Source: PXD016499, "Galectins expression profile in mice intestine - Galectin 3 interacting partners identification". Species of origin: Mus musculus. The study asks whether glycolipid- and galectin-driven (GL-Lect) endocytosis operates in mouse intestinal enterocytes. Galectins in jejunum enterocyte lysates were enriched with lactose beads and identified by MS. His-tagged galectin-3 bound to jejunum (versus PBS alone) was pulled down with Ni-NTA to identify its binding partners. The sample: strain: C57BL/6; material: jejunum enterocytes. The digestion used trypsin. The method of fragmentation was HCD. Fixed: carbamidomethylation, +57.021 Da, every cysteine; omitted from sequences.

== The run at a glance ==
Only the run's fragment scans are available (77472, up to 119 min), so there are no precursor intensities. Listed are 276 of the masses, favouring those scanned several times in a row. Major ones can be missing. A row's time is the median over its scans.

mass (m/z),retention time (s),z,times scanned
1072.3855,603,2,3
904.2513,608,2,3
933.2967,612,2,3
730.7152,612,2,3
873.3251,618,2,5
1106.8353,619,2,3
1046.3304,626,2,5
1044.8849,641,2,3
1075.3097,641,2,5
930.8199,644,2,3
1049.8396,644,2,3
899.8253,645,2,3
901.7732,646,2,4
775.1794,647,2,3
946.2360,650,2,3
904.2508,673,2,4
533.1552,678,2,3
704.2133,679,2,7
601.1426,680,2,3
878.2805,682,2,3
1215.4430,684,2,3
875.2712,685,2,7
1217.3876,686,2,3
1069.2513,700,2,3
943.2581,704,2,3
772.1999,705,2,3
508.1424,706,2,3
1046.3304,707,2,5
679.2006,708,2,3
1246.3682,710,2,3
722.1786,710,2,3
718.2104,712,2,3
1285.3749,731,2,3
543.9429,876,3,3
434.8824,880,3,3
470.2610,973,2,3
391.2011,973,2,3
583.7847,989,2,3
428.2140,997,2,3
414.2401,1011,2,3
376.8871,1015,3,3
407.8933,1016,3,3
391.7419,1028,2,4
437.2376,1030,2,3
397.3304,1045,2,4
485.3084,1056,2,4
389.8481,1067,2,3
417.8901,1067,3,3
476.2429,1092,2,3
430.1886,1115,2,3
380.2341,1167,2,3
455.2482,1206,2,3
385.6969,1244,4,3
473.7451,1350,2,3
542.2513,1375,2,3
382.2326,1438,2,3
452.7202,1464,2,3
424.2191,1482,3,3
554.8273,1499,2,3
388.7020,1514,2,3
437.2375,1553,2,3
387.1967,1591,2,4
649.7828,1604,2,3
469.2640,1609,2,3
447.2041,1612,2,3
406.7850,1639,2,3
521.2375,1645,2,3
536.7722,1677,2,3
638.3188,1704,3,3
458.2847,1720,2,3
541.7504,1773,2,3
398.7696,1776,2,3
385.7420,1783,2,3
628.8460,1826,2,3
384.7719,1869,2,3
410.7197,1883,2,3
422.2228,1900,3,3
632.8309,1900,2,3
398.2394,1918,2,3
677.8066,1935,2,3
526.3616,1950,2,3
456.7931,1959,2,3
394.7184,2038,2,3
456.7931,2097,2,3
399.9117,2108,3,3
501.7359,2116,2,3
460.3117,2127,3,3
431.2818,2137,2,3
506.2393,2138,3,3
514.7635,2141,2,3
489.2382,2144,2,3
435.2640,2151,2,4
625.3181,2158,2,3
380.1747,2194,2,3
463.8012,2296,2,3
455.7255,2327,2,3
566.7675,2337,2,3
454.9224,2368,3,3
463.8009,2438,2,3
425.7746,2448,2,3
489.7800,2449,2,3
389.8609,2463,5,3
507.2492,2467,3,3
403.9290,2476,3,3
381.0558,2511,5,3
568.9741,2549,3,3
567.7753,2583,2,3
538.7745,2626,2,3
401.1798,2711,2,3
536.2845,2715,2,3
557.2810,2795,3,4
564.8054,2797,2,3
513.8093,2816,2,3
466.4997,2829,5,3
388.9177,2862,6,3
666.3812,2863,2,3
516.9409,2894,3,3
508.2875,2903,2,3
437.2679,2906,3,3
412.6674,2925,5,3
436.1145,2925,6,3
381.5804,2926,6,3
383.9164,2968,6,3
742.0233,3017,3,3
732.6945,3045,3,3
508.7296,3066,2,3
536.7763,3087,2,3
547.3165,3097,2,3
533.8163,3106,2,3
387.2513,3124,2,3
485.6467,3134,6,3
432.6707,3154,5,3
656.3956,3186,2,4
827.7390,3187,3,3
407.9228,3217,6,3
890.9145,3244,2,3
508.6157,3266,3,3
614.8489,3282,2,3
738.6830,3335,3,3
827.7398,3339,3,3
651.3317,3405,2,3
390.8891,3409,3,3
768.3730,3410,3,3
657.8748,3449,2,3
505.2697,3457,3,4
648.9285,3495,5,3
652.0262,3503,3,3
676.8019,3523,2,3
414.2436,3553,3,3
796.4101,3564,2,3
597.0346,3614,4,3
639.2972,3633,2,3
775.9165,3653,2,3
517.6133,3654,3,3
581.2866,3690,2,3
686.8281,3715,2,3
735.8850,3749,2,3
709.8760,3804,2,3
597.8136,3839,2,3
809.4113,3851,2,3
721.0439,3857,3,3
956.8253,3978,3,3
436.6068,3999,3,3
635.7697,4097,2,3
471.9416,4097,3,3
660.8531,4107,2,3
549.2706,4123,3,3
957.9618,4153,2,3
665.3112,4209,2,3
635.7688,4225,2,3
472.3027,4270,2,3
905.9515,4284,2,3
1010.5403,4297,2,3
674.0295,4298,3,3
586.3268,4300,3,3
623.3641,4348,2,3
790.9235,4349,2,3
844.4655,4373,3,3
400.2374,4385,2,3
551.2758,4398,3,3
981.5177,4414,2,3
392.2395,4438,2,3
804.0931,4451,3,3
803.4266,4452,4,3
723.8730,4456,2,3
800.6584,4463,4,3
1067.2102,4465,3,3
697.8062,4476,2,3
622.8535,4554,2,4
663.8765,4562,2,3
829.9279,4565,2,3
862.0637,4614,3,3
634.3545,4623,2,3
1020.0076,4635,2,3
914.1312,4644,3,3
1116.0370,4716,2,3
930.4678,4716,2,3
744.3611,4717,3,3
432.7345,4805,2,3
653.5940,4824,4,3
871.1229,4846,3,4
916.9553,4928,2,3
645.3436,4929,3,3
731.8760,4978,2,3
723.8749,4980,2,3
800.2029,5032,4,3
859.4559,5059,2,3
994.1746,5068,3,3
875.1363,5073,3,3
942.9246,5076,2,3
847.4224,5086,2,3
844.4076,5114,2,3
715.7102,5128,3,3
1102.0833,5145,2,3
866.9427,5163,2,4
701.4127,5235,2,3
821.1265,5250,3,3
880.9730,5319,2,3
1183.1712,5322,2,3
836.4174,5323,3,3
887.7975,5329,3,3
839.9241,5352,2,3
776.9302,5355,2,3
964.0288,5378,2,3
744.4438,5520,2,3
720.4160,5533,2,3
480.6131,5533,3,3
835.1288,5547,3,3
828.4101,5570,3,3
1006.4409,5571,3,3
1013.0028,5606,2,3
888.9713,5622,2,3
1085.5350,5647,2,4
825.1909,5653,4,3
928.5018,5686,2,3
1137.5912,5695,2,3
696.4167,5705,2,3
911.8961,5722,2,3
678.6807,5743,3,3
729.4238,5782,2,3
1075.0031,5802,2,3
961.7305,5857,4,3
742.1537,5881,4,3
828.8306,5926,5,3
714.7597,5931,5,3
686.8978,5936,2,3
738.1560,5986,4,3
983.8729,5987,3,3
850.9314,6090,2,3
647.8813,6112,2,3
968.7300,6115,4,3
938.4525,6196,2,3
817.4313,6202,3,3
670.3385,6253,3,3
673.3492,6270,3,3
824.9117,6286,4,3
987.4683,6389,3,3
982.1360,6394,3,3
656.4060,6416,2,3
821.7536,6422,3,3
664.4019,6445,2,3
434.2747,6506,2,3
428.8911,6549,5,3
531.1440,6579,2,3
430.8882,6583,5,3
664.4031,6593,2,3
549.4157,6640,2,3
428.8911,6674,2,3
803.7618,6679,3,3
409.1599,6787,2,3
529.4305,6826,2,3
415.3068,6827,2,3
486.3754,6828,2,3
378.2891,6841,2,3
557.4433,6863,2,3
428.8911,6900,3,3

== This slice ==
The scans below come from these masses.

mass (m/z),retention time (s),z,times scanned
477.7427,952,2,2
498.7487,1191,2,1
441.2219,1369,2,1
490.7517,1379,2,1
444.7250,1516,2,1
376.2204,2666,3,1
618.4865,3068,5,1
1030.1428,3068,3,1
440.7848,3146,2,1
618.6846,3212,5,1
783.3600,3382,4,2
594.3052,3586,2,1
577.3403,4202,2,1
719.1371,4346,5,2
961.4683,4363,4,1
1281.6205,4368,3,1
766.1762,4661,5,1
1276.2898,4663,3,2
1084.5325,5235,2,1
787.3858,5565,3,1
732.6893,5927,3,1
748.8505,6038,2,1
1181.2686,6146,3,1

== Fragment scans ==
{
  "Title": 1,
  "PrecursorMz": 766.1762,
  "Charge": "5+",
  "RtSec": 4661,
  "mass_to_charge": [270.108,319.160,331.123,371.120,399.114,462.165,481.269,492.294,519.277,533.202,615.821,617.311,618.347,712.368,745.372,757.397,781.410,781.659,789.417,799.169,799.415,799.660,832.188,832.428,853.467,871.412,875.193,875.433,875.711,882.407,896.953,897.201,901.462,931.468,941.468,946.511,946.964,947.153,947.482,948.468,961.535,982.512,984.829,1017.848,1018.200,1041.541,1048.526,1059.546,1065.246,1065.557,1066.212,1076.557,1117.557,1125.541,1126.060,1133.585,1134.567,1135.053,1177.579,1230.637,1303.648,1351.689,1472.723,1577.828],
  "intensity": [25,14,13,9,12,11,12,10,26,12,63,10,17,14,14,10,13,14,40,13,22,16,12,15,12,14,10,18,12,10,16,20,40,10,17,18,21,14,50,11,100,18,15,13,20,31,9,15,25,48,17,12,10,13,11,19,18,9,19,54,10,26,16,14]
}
Best match: NESGDMAAVIHPNLQDQDWKPLHPGDPVFVSLDGK [0.99]
Matched peaks:
319.16 → y3
519.28 → y5
618.35 → y6
961.54 → y9
481.27 → y9^2+
1076.56 → y10
1133.59 → y11
1230.64 → y12
615.82 → y12^2+
1577.83 → y15
789.42 → y15^2+
853.47 → y16^2+
946.51 → y17^2+
712.37 → y19^3+
1351.69 → y24^2+
901.46 → y24^3+
947.15 → y25^3+
984.83 → y26^3+
1017.85 → y27^3+
1041.54 → y28^3+
331.12 → b3
1059.55 → y10-NH3
371.12 → b4-NH3
270.11 → internal PGD

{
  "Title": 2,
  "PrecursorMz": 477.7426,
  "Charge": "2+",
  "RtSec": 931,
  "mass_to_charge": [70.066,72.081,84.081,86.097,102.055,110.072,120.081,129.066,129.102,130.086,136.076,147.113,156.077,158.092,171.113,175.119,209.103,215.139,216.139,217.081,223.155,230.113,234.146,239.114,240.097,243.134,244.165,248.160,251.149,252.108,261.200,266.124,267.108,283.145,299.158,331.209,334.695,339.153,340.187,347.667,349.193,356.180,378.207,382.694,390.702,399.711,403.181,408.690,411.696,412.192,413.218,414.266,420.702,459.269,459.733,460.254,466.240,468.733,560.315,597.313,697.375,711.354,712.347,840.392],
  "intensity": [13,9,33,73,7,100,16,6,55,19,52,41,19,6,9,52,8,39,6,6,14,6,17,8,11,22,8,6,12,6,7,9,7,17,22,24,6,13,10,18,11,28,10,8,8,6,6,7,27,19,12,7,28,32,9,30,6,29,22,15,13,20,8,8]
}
Best match: IENHEGVR selected as M+1 [0.75]
Matched peaks:
175.12 → y1
331.21 → y3
460.25 → y4
597.31 → y5
299.16 → y5^2+
711.35 → y6
356.18 → y6^2+
840.39 → y7
420.70 → y7^2+
243.13 → b2
158.09 → y1-NH3
347.67 → y6-NH3^2+
411.70 → y7-H2O^2+
412.19 → y7-NH3^2+
215.14 → a2
468.73 → precursor-NH3^2+
239.11 → internal HE-CO
252.11 → internal NH
267.11 → internal HE
72.08 → imm V
86.10 → imm L/I
102.06 → imm E
110.07 → imm H

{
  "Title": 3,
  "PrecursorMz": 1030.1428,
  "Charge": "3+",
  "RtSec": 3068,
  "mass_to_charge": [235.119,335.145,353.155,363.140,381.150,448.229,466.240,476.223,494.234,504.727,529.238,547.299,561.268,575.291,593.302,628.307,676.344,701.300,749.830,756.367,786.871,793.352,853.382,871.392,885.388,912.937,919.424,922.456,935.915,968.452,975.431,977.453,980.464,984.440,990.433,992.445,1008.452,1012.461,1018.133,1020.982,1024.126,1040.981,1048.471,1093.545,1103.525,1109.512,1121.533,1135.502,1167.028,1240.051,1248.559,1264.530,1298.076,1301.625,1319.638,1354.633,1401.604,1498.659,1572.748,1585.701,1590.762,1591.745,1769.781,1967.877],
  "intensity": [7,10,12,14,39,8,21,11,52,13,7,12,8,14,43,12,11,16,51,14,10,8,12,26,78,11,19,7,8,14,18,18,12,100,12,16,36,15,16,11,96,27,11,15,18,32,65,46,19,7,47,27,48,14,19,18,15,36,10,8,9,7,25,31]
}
Best match: EGGHIVYDHLPTPSSPHESENEECVRI [0.99]
Matched peaks:
547.30 → y4
676.34 → y5
919.42 → y7
1048.47 → y8
1135.50 → y9
1264.53 → y10
1401.60 → y11
701.30 → y11^2+
1498.66 → y12
749.83 → y12^2+
1585.70 → y13
793.35 → y13^2+
1769.78 → y15
885.39 → y15^2+
935.92 → y16^2+
1967.88 → y17
984.44 → y17^2+
1040.98 → y18^2+
1109.51 → y19^2+
1167.03 → y20^2+
1248.56 → y21^2+
1298.08 → y22^2+
1354.63 → y23^2+
381.15 → b4
494.23 → b5
593.30 → b6
756.37 → b7
871.39 → b8
1008.45 → b9
504.73 → b9^2+
1121.53 → b10
561.27 → b10^2+
1319.64 → b12
1590.76 → b15
912.94 → b17^2+
977.45 → b18^2+
1020.98 → b19^2+
975.43 → y17-H2O^2+
1240.05 → y21-NH3^2+
363.14 → b4-H2O
476.22 → b5-H2O
575.29 → b6-H2O
853.38 → b8-H2O
990.43 → b9-H2O
1103.53 → b10-H2O
1301.63 → b12-H2O
1572.75 → b15-H2O
786.87 → b15-H2O^2+
968.45 → b18-H2O^2+
353.16 → a4
466.24 → a5
1093.55 → a10
1024.13 → precursor-H2O^3+
235.12 → internal PH
529.24 → internal YDHL

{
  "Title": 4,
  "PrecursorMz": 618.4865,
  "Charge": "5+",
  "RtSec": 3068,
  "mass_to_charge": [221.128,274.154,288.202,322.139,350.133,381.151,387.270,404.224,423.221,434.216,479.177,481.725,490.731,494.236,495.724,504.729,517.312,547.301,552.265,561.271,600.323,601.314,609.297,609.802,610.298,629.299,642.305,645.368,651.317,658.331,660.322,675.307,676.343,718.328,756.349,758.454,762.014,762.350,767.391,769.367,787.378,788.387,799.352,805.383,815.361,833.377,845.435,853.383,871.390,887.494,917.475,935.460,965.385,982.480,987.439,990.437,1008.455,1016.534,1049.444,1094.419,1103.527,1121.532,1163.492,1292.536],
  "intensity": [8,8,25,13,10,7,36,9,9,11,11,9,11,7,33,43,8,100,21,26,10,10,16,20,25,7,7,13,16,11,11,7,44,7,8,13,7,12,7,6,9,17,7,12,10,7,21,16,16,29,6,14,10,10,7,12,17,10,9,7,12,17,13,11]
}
The same neutral mass as scan 3, in a different charge state and at about the same time. Shared peaks include scan 3's b5, b8, b9, b9^2+, b10, b10^2+, y4 and y5.
Best match: EGGHIVYDHLPTPSSPHESENEECVRI [0.90]
Matched peaks:
288.20 → y2
387.27 → y3
547.30 → y4
274.15 → y4^2+
676.34 → y5
805.38 → y6
381.15 → b4
494.24 → b5
871.39 → b8
1008.46 → b9
504.73 → b9^2+
1121.53 → b10
561.27 → b10^2+
609.80 → b11^2+
660.32 → b12^2+
762.01 → b21^3+
658.33 → y5-H2O
787.38 → y6-H2O
853.38 → b8-H2O
990.44 → b9-H2O
495.72 → b9-H2O^2+
1103.53 → b10-H2O
552.27 → b10-H2O^2+
651.32 → b12-H2O^2+
610.30 → b11^2+ M+1
762.35 → b21^3+ M+1

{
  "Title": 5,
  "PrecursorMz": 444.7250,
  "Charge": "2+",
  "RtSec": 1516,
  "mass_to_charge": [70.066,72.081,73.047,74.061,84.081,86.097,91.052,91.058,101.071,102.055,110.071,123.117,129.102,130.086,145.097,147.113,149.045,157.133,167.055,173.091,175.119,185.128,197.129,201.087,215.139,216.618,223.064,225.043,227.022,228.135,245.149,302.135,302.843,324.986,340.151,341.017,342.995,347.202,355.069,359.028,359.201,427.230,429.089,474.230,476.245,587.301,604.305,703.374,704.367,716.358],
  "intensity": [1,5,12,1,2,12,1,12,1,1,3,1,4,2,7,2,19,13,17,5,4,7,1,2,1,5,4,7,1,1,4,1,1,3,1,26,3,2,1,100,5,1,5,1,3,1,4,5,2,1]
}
Best match: TAELDPSR [0.90]
Matched peaks:
175.12 → y1
359.20 → y3
474.23 → y4
716.36 → y6
173.09 → b2
302.14 → b3
74.06 → a1
145.10 → a2
70.07 → imm P
86.10 → imm L/I
102.06 → imm E

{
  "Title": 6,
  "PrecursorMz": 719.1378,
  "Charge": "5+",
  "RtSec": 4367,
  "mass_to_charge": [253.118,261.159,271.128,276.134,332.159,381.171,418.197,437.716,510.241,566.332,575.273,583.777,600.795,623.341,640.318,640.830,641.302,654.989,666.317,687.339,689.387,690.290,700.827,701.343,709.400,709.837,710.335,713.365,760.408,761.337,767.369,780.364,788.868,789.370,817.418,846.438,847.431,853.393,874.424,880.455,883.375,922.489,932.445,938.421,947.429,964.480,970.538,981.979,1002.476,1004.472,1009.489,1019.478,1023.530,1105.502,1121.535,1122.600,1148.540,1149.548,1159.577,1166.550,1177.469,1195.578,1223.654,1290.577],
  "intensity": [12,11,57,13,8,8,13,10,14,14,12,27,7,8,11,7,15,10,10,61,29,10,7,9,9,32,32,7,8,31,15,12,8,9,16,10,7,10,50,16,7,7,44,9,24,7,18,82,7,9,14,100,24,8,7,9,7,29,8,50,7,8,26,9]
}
Best match: no peptide assigned

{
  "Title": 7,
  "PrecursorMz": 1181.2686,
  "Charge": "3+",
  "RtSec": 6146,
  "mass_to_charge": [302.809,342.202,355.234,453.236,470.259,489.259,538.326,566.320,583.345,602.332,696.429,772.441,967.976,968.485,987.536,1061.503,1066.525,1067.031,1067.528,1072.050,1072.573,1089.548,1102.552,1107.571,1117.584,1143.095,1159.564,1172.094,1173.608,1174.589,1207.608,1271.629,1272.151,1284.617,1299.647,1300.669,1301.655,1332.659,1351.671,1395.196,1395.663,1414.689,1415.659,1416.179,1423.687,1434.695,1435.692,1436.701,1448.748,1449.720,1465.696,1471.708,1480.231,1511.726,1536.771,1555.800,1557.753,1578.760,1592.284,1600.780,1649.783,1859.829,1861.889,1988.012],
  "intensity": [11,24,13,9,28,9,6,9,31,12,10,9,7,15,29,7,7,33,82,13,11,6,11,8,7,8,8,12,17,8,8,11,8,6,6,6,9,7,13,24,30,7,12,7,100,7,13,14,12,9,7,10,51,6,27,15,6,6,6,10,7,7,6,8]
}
Best match: DLLQLLGSCQEAARPQLAEFQADSQGLLWQR [0.99]
Matched peaks:
489.26 → y3
602.33 → y4
772.44 → y6
987.54 → y8
1102.55 → y9
1173.61 → y10
1301.66 → y11
1448.75 → y12
1072.05 → y18^2+
1107.57 → y19^2+
1143.10 → y20^2+
1207.61 → y21^2+
1271.63 → y22^2+
1351.67 → y23^2+
1395.20 → y24^2+
1423.69 → y25^2+
1480.23 → y26^2+
1536.77 → y27^2+
1600.78 → y28^2+
1067.53 → y28^3+
342.20 → b3
470.26 → b4
583.35 → b5
696.43 → b6
1555.80 → b14
1284.62 → y11-NH3
1414.69 → y25-H2O^2+
1471.71 → y26-NH3^2+
1592.28 → y28-NH3^2+
453.24 → b4-NH3
566.32 → b5-NH3
355.23 → internal LLQ

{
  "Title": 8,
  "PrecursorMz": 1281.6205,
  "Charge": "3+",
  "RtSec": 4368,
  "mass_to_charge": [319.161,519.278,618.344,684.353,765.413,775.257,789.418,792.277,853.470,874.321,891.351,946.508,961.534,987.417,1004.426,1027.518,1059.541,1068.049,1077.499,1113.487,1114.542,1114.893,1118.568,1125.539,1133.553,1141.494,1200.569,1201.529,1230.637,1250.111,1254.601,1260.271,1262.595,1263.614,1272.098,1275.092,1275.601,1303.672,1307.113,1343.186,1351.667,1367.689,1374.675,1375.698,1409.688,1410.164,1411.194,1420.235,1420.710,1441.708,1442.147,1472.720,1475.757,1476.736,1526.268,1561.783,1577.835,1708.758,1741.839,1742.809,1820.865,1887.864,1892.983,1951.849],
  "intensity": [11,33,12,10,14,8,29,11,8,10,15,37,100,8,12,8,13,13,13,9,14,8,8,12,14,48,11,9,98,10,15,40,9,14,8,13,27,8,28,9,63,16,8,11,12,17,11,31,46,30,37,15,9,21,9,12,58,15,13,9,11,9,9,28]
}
Against scan 1, this peptide measures about 16.00 Da heavier. The peaks in common include that scan's y6, y9, y12, y15, y15^2+, y16^2+, y17^2+ and y24^2+.
Best match: NESGDM[Oxidation]AAVIHPNLQDQDWKPLHPGDPVFVSLDGK [0.90]
Matched peaks:
319.16 → y3
519.28 → y5
618.34 → y6
765.41 → y7
961.53 → y9
1230.64 → y12
1367.69 → y13
684.35 → y13^2+
1577.84 → y15
789.42 → y15^2+
853.47 → y16^2+
946.51 → y17^2+
1068.05 → y19^2+
1351.67 → y24^2+
1476.74 → y26^2+
1526.27 → y27^2+
1561.78 → y28^2+
792.28 → b8
891.35 → b9
1004.43 → b10
1141.49 → b11
1708.76 → b16
1951.85 → b18
1307.11 → b23^2+
1059.54 → y10-NH3
1343.19 → y24-NH3^2+
1411.19 → y25-H2O^2+
775.26 → b8-NH3
874.32 → b9-NH3
987.42 → b10-NH3
1077.50 → b11-CH4SO
1275.60 → precursor-H2O^3+

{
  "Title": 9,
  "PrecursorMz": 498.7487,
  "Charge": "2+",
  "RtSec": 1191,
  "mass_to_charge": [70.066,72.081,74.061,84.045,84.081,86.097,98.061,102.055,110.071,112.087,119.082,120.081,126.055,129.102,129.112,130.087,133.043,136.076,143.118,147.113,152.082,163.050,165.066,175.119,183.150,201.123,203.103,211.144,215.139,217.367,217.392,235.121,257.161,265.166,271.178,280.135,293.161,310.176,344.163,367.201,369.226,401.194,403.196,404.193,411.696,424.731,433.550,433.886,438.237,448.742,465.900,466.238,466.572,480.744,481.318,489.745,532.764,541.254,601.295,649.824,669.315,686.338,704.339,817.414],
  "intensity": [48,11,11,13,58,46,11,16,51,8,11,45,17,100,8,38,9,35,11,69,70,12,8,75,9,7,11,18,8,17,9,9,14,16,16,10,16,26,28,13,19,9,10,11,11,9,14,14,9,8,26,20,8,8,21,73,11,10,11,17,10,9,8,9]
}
Best match: [Acetyl]-HLEHAGYK [0.80]
Matched peaks:
147.11 → y1
310.18 → y2
367.20 → y3
438.24 → y4
704.34 → y6
817.41 → y7
293.16 → b2
280.14 → b4^2+
344.16 → b6^2+
129.10 → y1-H2O
130.09 → y1-NH3
686.34 → y6-H2O
404.19 → b3-H2O
541.25 → b4-H2O
669.32 → b6-H2O
152.08 → a1
265.17 → a2
489.75 → precursor-H2O^2+
84.05 → imm E-H2O
84.08 → imm K-NH3
86.10 → imm L/I
102.06 → imm E
110.07 → imm H
136.08 → imm Y

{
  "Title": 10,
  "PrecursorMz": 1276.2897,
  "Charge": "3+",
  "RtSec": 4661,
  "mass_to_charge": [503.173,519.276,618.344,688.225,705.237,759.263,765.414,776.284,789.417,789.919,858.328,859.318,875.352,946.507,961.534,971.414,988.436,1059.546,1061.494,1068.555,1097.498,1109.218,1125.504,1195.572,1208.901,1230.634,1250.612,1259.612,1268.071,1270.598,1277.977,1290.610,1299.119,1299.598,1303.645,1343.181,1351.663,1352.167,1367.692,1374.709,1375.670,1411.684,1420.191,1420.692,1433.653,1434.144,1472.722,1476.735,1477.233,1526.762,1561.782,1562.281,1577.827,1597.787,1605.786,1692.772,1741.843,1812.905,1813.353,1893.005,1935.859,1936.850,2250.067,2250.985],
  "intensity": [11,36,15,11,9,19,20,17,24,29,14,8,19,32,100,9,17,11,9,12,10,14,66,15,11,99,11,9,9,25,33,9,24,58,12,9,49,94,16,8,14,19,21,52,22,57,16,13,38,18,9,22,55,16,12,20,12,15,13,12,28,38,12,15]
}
Same neutral mass as scan 1, at another charge and at about the same time. Shared peaks include scan 1's y5, y6, y9, y12, y15, y15^2+, y17^2+ and y24^2+.
Best match: NESGDMAAVIHPNLQDQDWKPLHPGDPVFVSLDGK [0.90]
Matched peaks:
519.28 → y5
618.34 → y6
765.41 → y7
961.53 → y9
1230.63 → y12
1367.69 → y13
1577.83 → y15
789.42 → y15^2+
946.51 → y17^2+
1351.66 → y24^2+
1420.19 → y25^2+
1476.74 → y26^2+
1561.78 → y28^2+
503.17 → b5
705.24 → b7
776.28 → b8
875.35 → b9
988.44 → b10
1125.50 → b11
1692.77 → b16
1935.86 → b18
1299.12 → b23^2+
1433.65 → b26^2+
1059.55 → y10-NH3
1343.18 → y24-NH3^2+
1411.68 → y25-NH3^2+
688.23 → b7-NH3
759.26 → b8-NH3
858.33 → b9-NH3
971.41 → b10-NH3
1290.61 → b23-NH3^2+
1097.50 → a11
1270.60 → precursor-NH3^3+
789.92 → y15^2+ M+1
1352.17 → y24^2+ M+1
1420.69 → y25^2+ M+1
1434.14 → b26^2+ M+1
1477.23 → y26^2+ M+1
1562.28 → y28^2+ M+1
1936.85 → b18 M+1

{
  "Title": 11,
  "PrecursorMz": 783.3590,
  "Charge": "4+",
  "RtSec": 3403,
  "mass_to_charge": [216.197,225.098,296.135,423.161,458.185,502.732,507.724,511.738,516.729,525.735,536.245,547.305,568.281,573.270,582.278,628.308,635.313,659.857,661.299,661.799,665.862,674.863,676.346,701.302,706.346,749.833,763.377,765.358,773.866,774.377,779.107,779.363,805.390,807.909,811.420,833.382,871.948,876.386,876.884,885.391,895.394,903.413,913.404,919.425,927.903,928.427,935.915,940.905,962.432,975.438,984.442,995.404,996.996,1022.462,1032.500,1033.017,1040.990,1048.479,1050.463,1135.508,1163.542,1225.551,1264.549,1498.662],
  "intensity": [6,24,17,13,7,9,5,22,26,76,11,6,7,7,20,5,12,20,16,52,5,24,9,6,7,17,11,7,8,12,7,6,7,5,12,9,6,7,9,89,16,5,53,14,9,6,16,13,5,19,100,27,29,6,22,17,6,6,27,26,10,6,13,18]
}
Against scan 3, the neutral mass is about 42.00 Da heavier. Shared peaks include scan 3's y10, y11^2+, y12, y12^2+, y15^2+, y16^2+, y17^2+ and y18^2+. Shifted by that mass: that scan's b4 to 423.16, b5 to 536.25, b6 to 635.31, b8 to 913.40, b9 to 1050.46.
Best match: [Acetyl]-EGGHIVYDHLPTPSSPHESENEECVRI [0.80]
Matched peaks:
547.31 → y4
676.35 → y5
805.39 → y6
919.43 → y7
1048.48 → y8
1135.51 → y9
1264.55 → y10
701.30 → y11^2+
1498.66 → y12
749.83 → y12^2+
885.39 → y15^2+
935.92 → y16^2+
984.44 → y17^2+
1040.99 → y18^2+
903.41 → y23^3+
423.16 → b4
536.25 → b5
635.31 → b6
913.40 → b8
1050.46 → b9
525.74 → b9^2+
1163.54 → b10
582.28 → b10^2+
876.39 → y15-H2O^2+
876.88 → y15-NH3^2+
975.44 → y17-H2O^2+
895.39 → b8-H2O
516.73 → b9-H2O^2+
573.27 → b10-H2O^2+
1022.46 → a9
779.11 → precursor-NH3^4+
779.36 → precursor-NH3^4+ M+1

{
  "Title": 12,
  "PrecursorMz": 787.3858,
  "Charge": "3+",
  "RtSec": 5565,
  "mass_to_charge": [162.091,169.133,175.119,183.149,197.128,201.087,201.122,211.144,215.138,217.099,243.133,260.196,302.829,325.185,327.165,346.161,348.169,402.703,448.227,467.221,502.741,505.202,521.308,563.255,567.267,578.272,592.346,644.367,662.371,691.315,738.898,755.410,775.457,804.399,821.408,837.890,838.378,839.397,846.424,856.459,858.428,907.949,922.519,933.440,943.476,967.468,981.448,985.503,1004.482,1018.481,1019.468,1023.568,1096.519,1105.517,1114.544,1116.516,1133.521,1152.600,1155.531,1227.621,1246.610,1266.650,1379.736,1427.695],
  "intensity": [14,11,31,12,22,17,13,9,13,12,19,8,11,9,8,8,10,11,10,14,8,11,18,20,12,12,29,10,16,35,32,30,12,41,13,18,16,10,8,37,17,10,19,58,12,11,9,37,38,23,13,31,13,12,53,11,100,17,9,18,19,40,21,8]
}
Best match: RYQDQLEAEIEETYANFIK [0.99]
Matched peaks:
260.20 → y2
521.31 → y4
592.35 → y5
755.41 → y6
856.46 → y7
985.50 → y8
1114.54 → y9
1227.62 → y10
1427.70 → y12
448.23 → b3
563.26 → b4
691.32 → b5
346.16 → b5^2+
804.40 → b6
402.70 → b6^2+
933.44 → b7
467.22 → b7^2+
1004.48 → b8
502.74 → b8^2+
1133.52 → b9
567.27 → b9^2+
1246.61 → b10
1096.52 → y9-H2O
1116.52 → b9-NH3
201.09 → internal EA
215.14 → internal LE-CO
243.13 → internal LE

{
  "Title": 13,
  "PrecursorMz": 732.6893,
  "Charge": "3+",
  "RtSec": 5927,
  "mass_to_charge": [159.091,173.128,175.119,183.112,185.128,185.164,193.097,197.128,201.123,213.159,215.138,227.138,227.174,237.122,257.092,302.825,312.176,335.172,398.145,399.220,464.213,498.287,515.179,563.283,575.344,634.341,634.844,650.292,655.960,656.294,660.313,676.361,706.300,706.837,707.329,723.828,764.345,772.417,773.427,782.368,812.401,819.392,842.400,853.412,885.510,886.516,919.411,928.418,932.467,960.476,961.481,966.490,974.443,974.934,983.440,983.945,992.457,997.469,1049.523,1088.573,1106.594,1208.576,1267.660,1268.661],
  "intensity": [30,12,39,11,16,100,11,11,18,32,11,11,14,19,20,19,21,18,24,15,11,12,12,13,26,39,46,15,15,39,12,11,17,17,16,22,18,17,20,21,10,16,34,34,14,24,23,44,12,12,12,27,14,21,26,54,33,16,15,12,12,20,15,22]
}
Best match: unassigned

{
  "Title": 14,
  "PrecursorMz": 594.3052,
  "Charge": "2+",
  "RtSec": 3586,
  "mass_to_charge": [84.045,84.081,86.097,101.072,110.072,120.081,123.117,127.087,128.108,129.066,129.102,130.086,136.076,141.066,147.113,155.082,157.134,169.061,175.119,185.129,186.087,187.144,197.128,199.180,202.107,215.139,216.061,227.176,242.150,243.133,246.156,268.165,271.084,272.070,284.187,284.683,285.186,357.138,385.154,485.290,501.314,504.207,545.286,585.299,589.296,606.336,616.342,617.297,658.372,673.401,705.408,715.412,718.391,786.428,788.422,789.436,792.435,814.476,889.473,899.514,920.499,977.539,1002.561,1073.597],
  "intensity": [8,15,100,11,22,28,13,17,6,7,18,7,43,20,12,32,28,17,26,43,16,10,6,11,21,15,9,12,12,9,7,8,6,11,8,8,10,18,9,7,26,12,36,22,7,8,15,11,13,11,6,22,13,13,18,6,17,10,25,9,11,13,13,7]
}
Best match: QCLQLPCLR [0.99]
Matched peaks:
175.12 → y1
545.29 → y4
658.37 → y5
786.43 → y6
899.51 → y7
271.08 → b2-H2O
272.07 → b2-NH3
385.15 → b3-NH3
101.07 → a1
585.30 → precursor-H2O^2+
84.05 → imm Q-NH3
86.10 → imm L/I
Another precursor seems to contribute: ANPGSDFIYVVDTRPK [z=3] - y1 147.11, b2 186.09, y4 501.31, y5 616.34, y6 715.41, y7 814.48, y8 977.54

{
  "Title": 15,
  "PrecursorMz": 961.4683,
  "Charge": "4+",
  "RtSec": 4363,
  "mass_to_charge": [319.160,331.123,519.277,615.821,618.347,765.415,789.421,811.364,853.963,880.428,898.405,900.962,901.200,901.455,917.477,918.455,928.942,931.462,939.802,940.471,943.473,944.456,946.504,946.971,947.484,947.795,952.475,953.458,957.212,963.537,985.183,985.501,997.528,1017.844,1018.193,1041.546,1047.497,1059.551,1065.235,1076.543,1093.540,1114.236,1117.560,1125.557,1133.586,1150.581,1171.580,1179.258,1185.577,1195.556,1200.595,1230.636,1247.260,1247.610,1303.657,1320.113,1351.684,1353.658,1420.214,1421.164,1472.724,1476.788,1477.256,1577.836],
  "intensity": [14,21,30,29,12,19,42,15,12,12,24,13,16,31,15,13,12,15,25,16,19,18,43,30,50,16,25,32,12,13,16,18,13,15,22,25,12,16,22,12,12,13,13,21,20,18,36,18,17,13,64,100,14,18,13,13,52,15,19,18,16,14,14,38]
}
The same neutral mass as scan 8, at another charge and at about the same time. Shared peaks include scan 8's y5, y6, y7, y12, y15, y15^2+, y17^2+ and y24^2+.
Best match: NESGDM[Oxidation]AAVIHPNLQDQDWKPLHPGDPVFVSLDGK [0.99]
Matched peaks:
319.16 → y3
519.28 → y5
618.35 → y6
765.42 → y7
1133.59 → y11
1230.64 → y12
615.82 → y12^2+
1577.84 → y15
789.42 → y15^2+
946.50 → y17^2+
1125.56 → y20^2+
1351.68 → y24^2+
901.46 → y24^3+
1420.21 → y25^2+
1041.55 → y28^3+
1065.24 → y29^3+
1114.24 → y30^3+
1171.58 → y32^3+
1200.60 → y33^3+
331.12 → b3
1059.55 → y10-NH3
957.21 → precursor-NH3^4+

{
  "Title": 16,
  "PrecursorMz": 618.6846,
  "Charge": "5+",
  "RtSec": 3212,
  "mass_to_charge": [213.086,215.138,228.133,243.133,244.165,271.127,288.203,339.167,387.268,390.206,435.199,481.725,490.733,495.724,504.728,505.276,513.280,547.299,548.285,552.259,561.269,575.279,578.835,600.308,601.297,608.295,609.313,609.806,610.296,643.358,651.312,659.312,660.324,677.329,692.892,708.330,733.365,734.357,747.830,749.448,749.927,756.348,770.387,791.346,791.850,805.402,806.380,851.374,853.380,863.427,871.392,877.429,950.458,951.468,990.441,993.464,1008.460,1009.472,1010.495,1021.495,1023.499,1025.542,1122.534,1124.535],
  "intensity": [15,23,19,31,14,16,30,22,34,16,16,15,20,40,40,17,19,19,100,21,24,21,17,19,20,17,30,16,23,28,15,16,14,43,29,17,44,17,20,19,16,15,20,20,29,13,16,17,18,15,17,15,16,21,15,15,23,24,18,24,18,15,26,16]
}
Best match: no reliable match

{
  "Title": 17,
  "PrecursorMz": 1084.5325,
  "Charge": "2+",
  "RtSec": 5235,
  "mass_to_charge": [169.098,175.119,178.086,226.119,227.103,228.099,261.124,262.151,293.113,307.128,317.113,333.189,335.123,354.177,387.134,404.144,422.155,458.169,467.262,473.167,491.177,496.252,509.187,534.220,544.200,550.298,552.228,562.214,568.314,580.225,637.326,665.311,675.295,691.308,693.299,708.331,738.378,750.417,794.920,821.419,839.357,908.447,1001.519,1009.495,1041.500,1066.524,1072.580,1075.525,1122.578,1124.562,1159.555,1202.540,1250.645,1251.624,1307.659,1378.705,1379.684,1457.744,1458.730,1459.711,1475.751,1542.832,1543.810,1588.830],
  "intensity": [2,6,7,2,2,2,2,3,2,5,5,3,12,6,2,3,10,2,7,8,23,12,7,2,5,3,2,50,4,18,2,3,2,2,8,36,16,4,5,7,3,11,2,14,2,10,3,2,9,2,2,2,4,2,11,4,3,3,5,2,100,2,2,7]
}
Best match: [Acetyl]-YESSALPAGQLTSLPDYASR [0.85]
Matched peaks:
175.12 → y1
262.15 → y2
333.19 → y3
496.25 → y4
708.33 → y6
821.42 → y7
908.45 → y8
1009.50 → y9
1122.58 → y10
1250.65 → y11
1307.66 → y12
1378.71 → y13
1475.75 → y14
738.38 → y14^2+
1588.83 → y15
794.92 → y15^2+
335.12 → b2
422.16 → b3
509.19 → b4
580.23 → b5
1159.56 → b11
691.31 → y6-NH3
1457.74 → y14-H2O
1458.73 → y14-NH3
317.11 → b2-H2O
404.14 → b3-H2O
491.18 → b4-H2O
562.21 → b5-H2O
675.30 → b6-H2O
178.09 → a1
307.13 → a2
552.23 → a5
1075.53 → precursor-H2O^2+
169.10 → internal PA
226.12 → internal PAG
354.18 → internal PAGQ
467.26 → internal PAGQL
534.22 → internal PDYAS

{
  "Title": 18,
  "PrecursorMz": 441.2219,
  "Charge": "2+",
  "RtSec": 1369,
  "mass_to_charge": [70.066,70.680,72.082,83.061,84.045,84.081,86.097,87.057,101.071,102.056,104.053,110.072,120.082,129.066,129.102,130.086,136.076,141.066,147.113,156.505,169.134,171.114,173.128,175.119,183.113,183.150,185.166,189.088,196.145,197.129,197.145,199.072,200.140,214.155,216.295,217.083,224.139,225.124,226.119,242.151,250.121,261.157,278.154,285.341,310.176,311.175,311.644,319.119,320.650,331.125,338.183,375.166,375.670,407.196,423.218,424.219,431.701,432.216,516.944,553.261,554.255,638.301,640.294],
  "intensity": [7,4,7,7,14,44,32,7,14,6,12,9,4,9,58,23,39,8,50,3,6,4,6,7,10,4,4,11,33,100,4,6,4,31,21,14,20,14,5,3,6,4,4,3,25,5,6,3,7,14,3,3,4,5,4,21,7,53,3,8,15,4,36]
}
Best match: QLSENYK [0.99]
Matched peaks:
147.11 → y1
310.18 → y2
424.22 → y3
553.26 → y4
640.29 → y5
320.65 → y5^2+
242.15 → b2
129.10 → y1-H2O
130.09 → y1-NH3
407.20 → y3-NH3
311.64 → y5-H2O^2+
224.14 → b2-H2O
225.12 → b2-NH3
311.18 → b3-H2O
554.26 → b5-H2O
101.07 → a1
214.16 → a2
432.22 → precursor-H2O^2+
189.09 → internal SE-CO
199.07 → internal SE-H2O
217.08 → internal SE
331.13 → internal SEN
84.05 → imm E-H2O
84.08 → imm K-NH3
86.10 → imm L/I
87.06 → imm N
102.06 → imm E
136.08 → imm Y

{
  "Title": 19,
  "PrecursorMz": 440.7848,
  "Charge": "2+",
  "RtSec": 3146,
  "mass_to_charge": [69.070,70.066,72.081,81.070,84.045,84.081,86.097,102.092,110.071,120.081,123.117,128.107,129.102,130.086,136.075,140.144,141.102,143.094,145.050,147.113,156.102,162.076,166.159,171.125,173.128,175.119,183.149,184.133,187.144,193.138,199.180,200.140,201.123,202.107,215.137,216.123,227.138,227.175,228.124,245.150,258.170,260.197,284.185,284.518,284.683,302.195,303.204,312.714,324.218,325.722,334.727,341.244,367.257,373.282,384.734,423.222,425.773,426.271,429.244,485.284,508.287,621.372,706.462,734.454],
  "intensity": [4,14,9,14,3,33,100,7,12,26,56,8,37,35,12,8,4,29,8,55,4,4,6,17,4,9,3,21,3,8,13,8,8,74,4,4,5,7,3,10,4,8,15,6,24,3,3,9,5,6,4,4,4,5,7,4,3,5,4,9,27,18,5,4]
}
Best match: [Delta:H(2)C(2)]-RLPDLIK [0.55]
Matched peaks:
147.11 → y1
260.20 → y2
373.28 → y3
508.29 → b4
621.37 → b5
734.45 → b6
129.10 → y1-H2O
130.09 → y1-NH3
706.46 → a6
70.07 → imm P
84.08 → imm K-NH3
86.10 → imm L/I

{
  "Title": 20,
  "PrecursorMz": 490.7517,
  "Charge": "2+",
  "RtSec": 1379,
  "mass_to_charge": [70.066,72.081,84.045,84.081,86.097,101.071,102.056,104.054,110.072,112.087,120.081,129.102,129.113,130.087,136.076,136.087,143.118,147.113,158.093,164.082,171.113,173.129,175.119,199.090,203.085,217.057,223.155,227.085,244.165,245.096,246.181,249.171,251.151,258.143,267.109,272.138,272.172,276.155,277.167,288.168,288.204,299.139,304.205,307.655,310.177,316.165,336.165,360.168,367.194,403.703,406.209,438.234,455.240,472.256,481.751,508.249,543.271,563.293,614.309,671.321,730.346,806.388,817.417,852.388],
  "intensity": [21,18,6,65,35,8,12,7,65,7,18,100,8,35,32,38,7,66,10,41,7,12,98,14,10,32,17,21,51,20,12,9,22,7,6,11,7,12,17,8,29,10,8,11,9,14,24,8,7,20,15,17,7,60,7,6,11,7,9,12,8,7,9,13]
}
Best match: [Delta:H(2)C(2)]-HLEHAGYK [0.85]
Matched peaks:
147.11 → y1
310.18 → y2
367.19 → y3
438.23 → y4
817.42 → y7
164.08 → b1
277.17 → b2
406.21 → b3
543.27 → b4
272.14 → b4^2+
614.31 → b5
307.66 → b5^2+
671.32 → b6
336.17 → b6^2+
129.10 → y1-H2O
130.09 → y1-NH3
136.09 → a1
249.17 → a2
481.75 → precursor-H2O^2+
84.05 → imm E-H2O
84.08 → imm K-NH3
86.10 → imm L/I
102.06 → imm E
110.07 → imm H
136.08 → imm Y

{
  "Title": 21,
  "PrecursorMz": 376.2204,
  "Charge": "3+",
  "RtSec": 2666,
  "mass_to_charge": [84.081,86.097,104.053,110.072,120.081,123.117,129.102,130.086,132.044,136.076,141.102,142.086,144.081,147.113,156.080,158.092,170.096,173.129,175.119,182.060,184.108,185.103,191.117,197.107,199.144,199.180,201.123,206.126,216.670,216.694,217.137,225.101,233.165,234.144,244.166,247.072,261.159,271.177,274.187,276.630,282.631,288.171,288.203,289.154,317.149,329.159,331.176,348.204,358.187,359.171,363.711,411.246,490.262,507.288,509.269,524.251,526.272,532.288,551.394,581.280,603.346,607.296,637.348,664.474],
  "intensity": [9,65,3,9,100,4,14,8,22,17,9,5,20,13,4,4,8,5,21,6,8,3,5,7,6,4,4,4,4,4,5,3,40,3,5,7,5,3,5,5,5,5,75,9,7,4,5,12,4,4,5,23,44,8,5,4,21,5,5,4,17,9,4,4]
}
Best match: ISSLHLELSK [0.99]
Matched peaks:
147.11 → y1
234.14 → y2
363.71 → y6^2+
507.29 → y9^2+
201.12 → b2
129.10 → y1-H2O
130.09 → y1-NH3
411.25 → y7-H2O^2+
173.13 → a2
84.08 → imm K-NH3
86.10 → imm L/I
110.07 → imm H

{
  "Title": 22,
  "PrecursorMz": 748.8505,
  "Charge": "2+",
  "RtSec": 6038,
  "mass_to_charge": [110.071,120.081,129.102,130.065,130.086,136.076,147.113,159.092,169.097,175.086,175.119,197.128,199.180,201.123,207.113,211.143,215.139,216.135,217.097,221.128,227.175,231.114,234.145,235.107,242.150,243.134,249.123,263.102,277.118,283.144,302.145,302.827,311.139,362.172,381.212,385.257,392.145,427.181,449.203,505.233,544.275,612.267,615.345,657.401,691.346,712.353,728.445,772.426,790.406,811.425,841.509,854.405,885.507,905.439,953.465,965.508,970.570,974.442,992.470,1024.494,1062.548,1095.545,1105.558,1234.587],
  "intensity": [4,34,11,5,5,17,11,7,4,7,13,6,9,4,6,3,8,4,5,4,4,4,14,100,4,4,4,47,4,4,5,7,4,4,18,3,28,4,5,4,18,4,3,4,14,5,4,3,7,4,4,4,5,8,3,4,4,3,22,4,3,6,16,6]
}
Best match: DFELSDVFYFSK [0.99]
Matched peaks:
147.11 → y1
234.15 → y2
381.21 → y3
544.28 → y4
691.35 → y5
790.41 → y6
905.44 → y7
992.47 → y8
1105.56 → y9
1234.59 → y10
263.10 → b2
392.15 → b3
505.23 → b4
129.10 → y1-H2O
130.09 → y1-NH3
216.14 → y2-H2O
235.11 → a2
201.12 → internal LS
215.14 → internal EL-CO
243.13 → internal EL
249.12 → internal FE-CO
277.12 → internal FE
283.14 → internal FY-CO
311.14 → internal FY
362.17 → internal DVF
449.20 → internal SDVF
120.08 → imm F
136.08 → imm Y

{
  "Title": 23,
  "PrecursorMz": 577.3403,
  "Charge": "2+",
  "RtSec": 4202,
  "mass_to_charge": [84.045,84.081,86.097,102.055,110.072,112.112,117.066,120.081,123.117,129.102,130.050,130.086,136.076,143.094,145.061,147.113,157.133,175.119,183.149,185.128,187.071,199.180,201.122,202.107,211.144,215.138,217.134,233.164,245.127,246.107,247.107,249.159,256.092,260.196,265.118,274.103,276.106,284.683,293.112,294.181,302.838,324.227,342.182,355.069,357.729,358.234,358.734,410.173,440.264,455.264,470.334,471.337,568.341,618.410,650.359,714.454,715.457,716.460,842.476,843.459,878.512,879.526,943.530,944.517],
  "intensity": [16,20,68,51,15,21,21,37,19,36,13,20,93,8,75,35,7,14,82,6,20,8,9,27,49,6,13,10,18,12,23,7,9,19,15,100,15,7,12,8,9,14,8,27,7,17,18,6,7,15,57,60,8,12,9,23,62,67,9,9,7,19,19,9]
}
Best match: [Delta:H(2)C(2)]-ALTGGIAHLFK [0.25]
Matched peaks:
147.11 → y1
294.18 → y2
943.53 → y9
211.14 → b2
129.10 → y1-H2O
130.09 → y1-NH3
183.15 → a2
84.08 → imm K-NH3
86.10 → imm L/I
110.07 → imm H
120.08 → imm F

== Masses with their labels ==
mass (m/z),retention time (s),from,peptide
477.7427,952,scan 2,IENHEGVR selected as M+1 (uncertain)
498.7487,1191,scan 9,[Acetyl]-HLEHAGYK (uncertain)
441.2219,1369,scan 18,QLSENYK
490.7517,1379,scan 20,[Delta:H(2)C(2)]-HLEHAGYK
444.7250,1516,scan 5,TAELDPSR
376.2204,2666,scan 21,ISSLHLELSK
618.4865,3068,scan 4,EGGHIVYDHLPTPSSPHESENEECVRI
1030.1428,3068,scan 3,EGGHIVYDHLPTPSSPHESENEECVRI
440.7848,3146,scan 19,[Delta:H(2)C(2)]-RLPDLIK (uncertain)
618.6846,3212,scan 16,unassigned
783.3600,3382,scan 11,[Acetyl]-EGGHIVYDHLPTPSSPHESENEECVRI (uncertain)
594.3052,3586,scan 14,QCLQLPCLR
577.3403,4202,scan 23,[Delta:H(2)C(2)]-ALTGGIAHLFK (only a guess)
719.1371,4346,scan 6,unassigned
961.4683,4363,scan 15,NESGDM[Oxidation]AAVIHPNLQDQDWKPLHPGDPVFVSLDGK
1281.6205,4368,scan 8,NESGDM[Oxidation]AAVIHPNLQDQDWKPLHPGDPVFVSLDGK
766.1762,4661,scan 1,NESGDMAAVIHPNLQDQDWKPLHPGDPVFVSLDGK
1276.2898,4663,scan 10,NESGDMAAVIHPNLQDQDWKPLHPGDPVFVSLDGK
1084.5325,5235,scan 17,[Acetyl]-YESSALPAGQLTSLPDYASR
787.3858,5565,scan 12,RYQDQLEAEIEETYANFIK
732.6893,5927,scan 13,unassigned
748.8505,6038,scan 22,DFELSDVFYFSK
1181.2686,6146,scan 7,DLLQLLGSCQEAARPQLAEFQADSQGLLWQR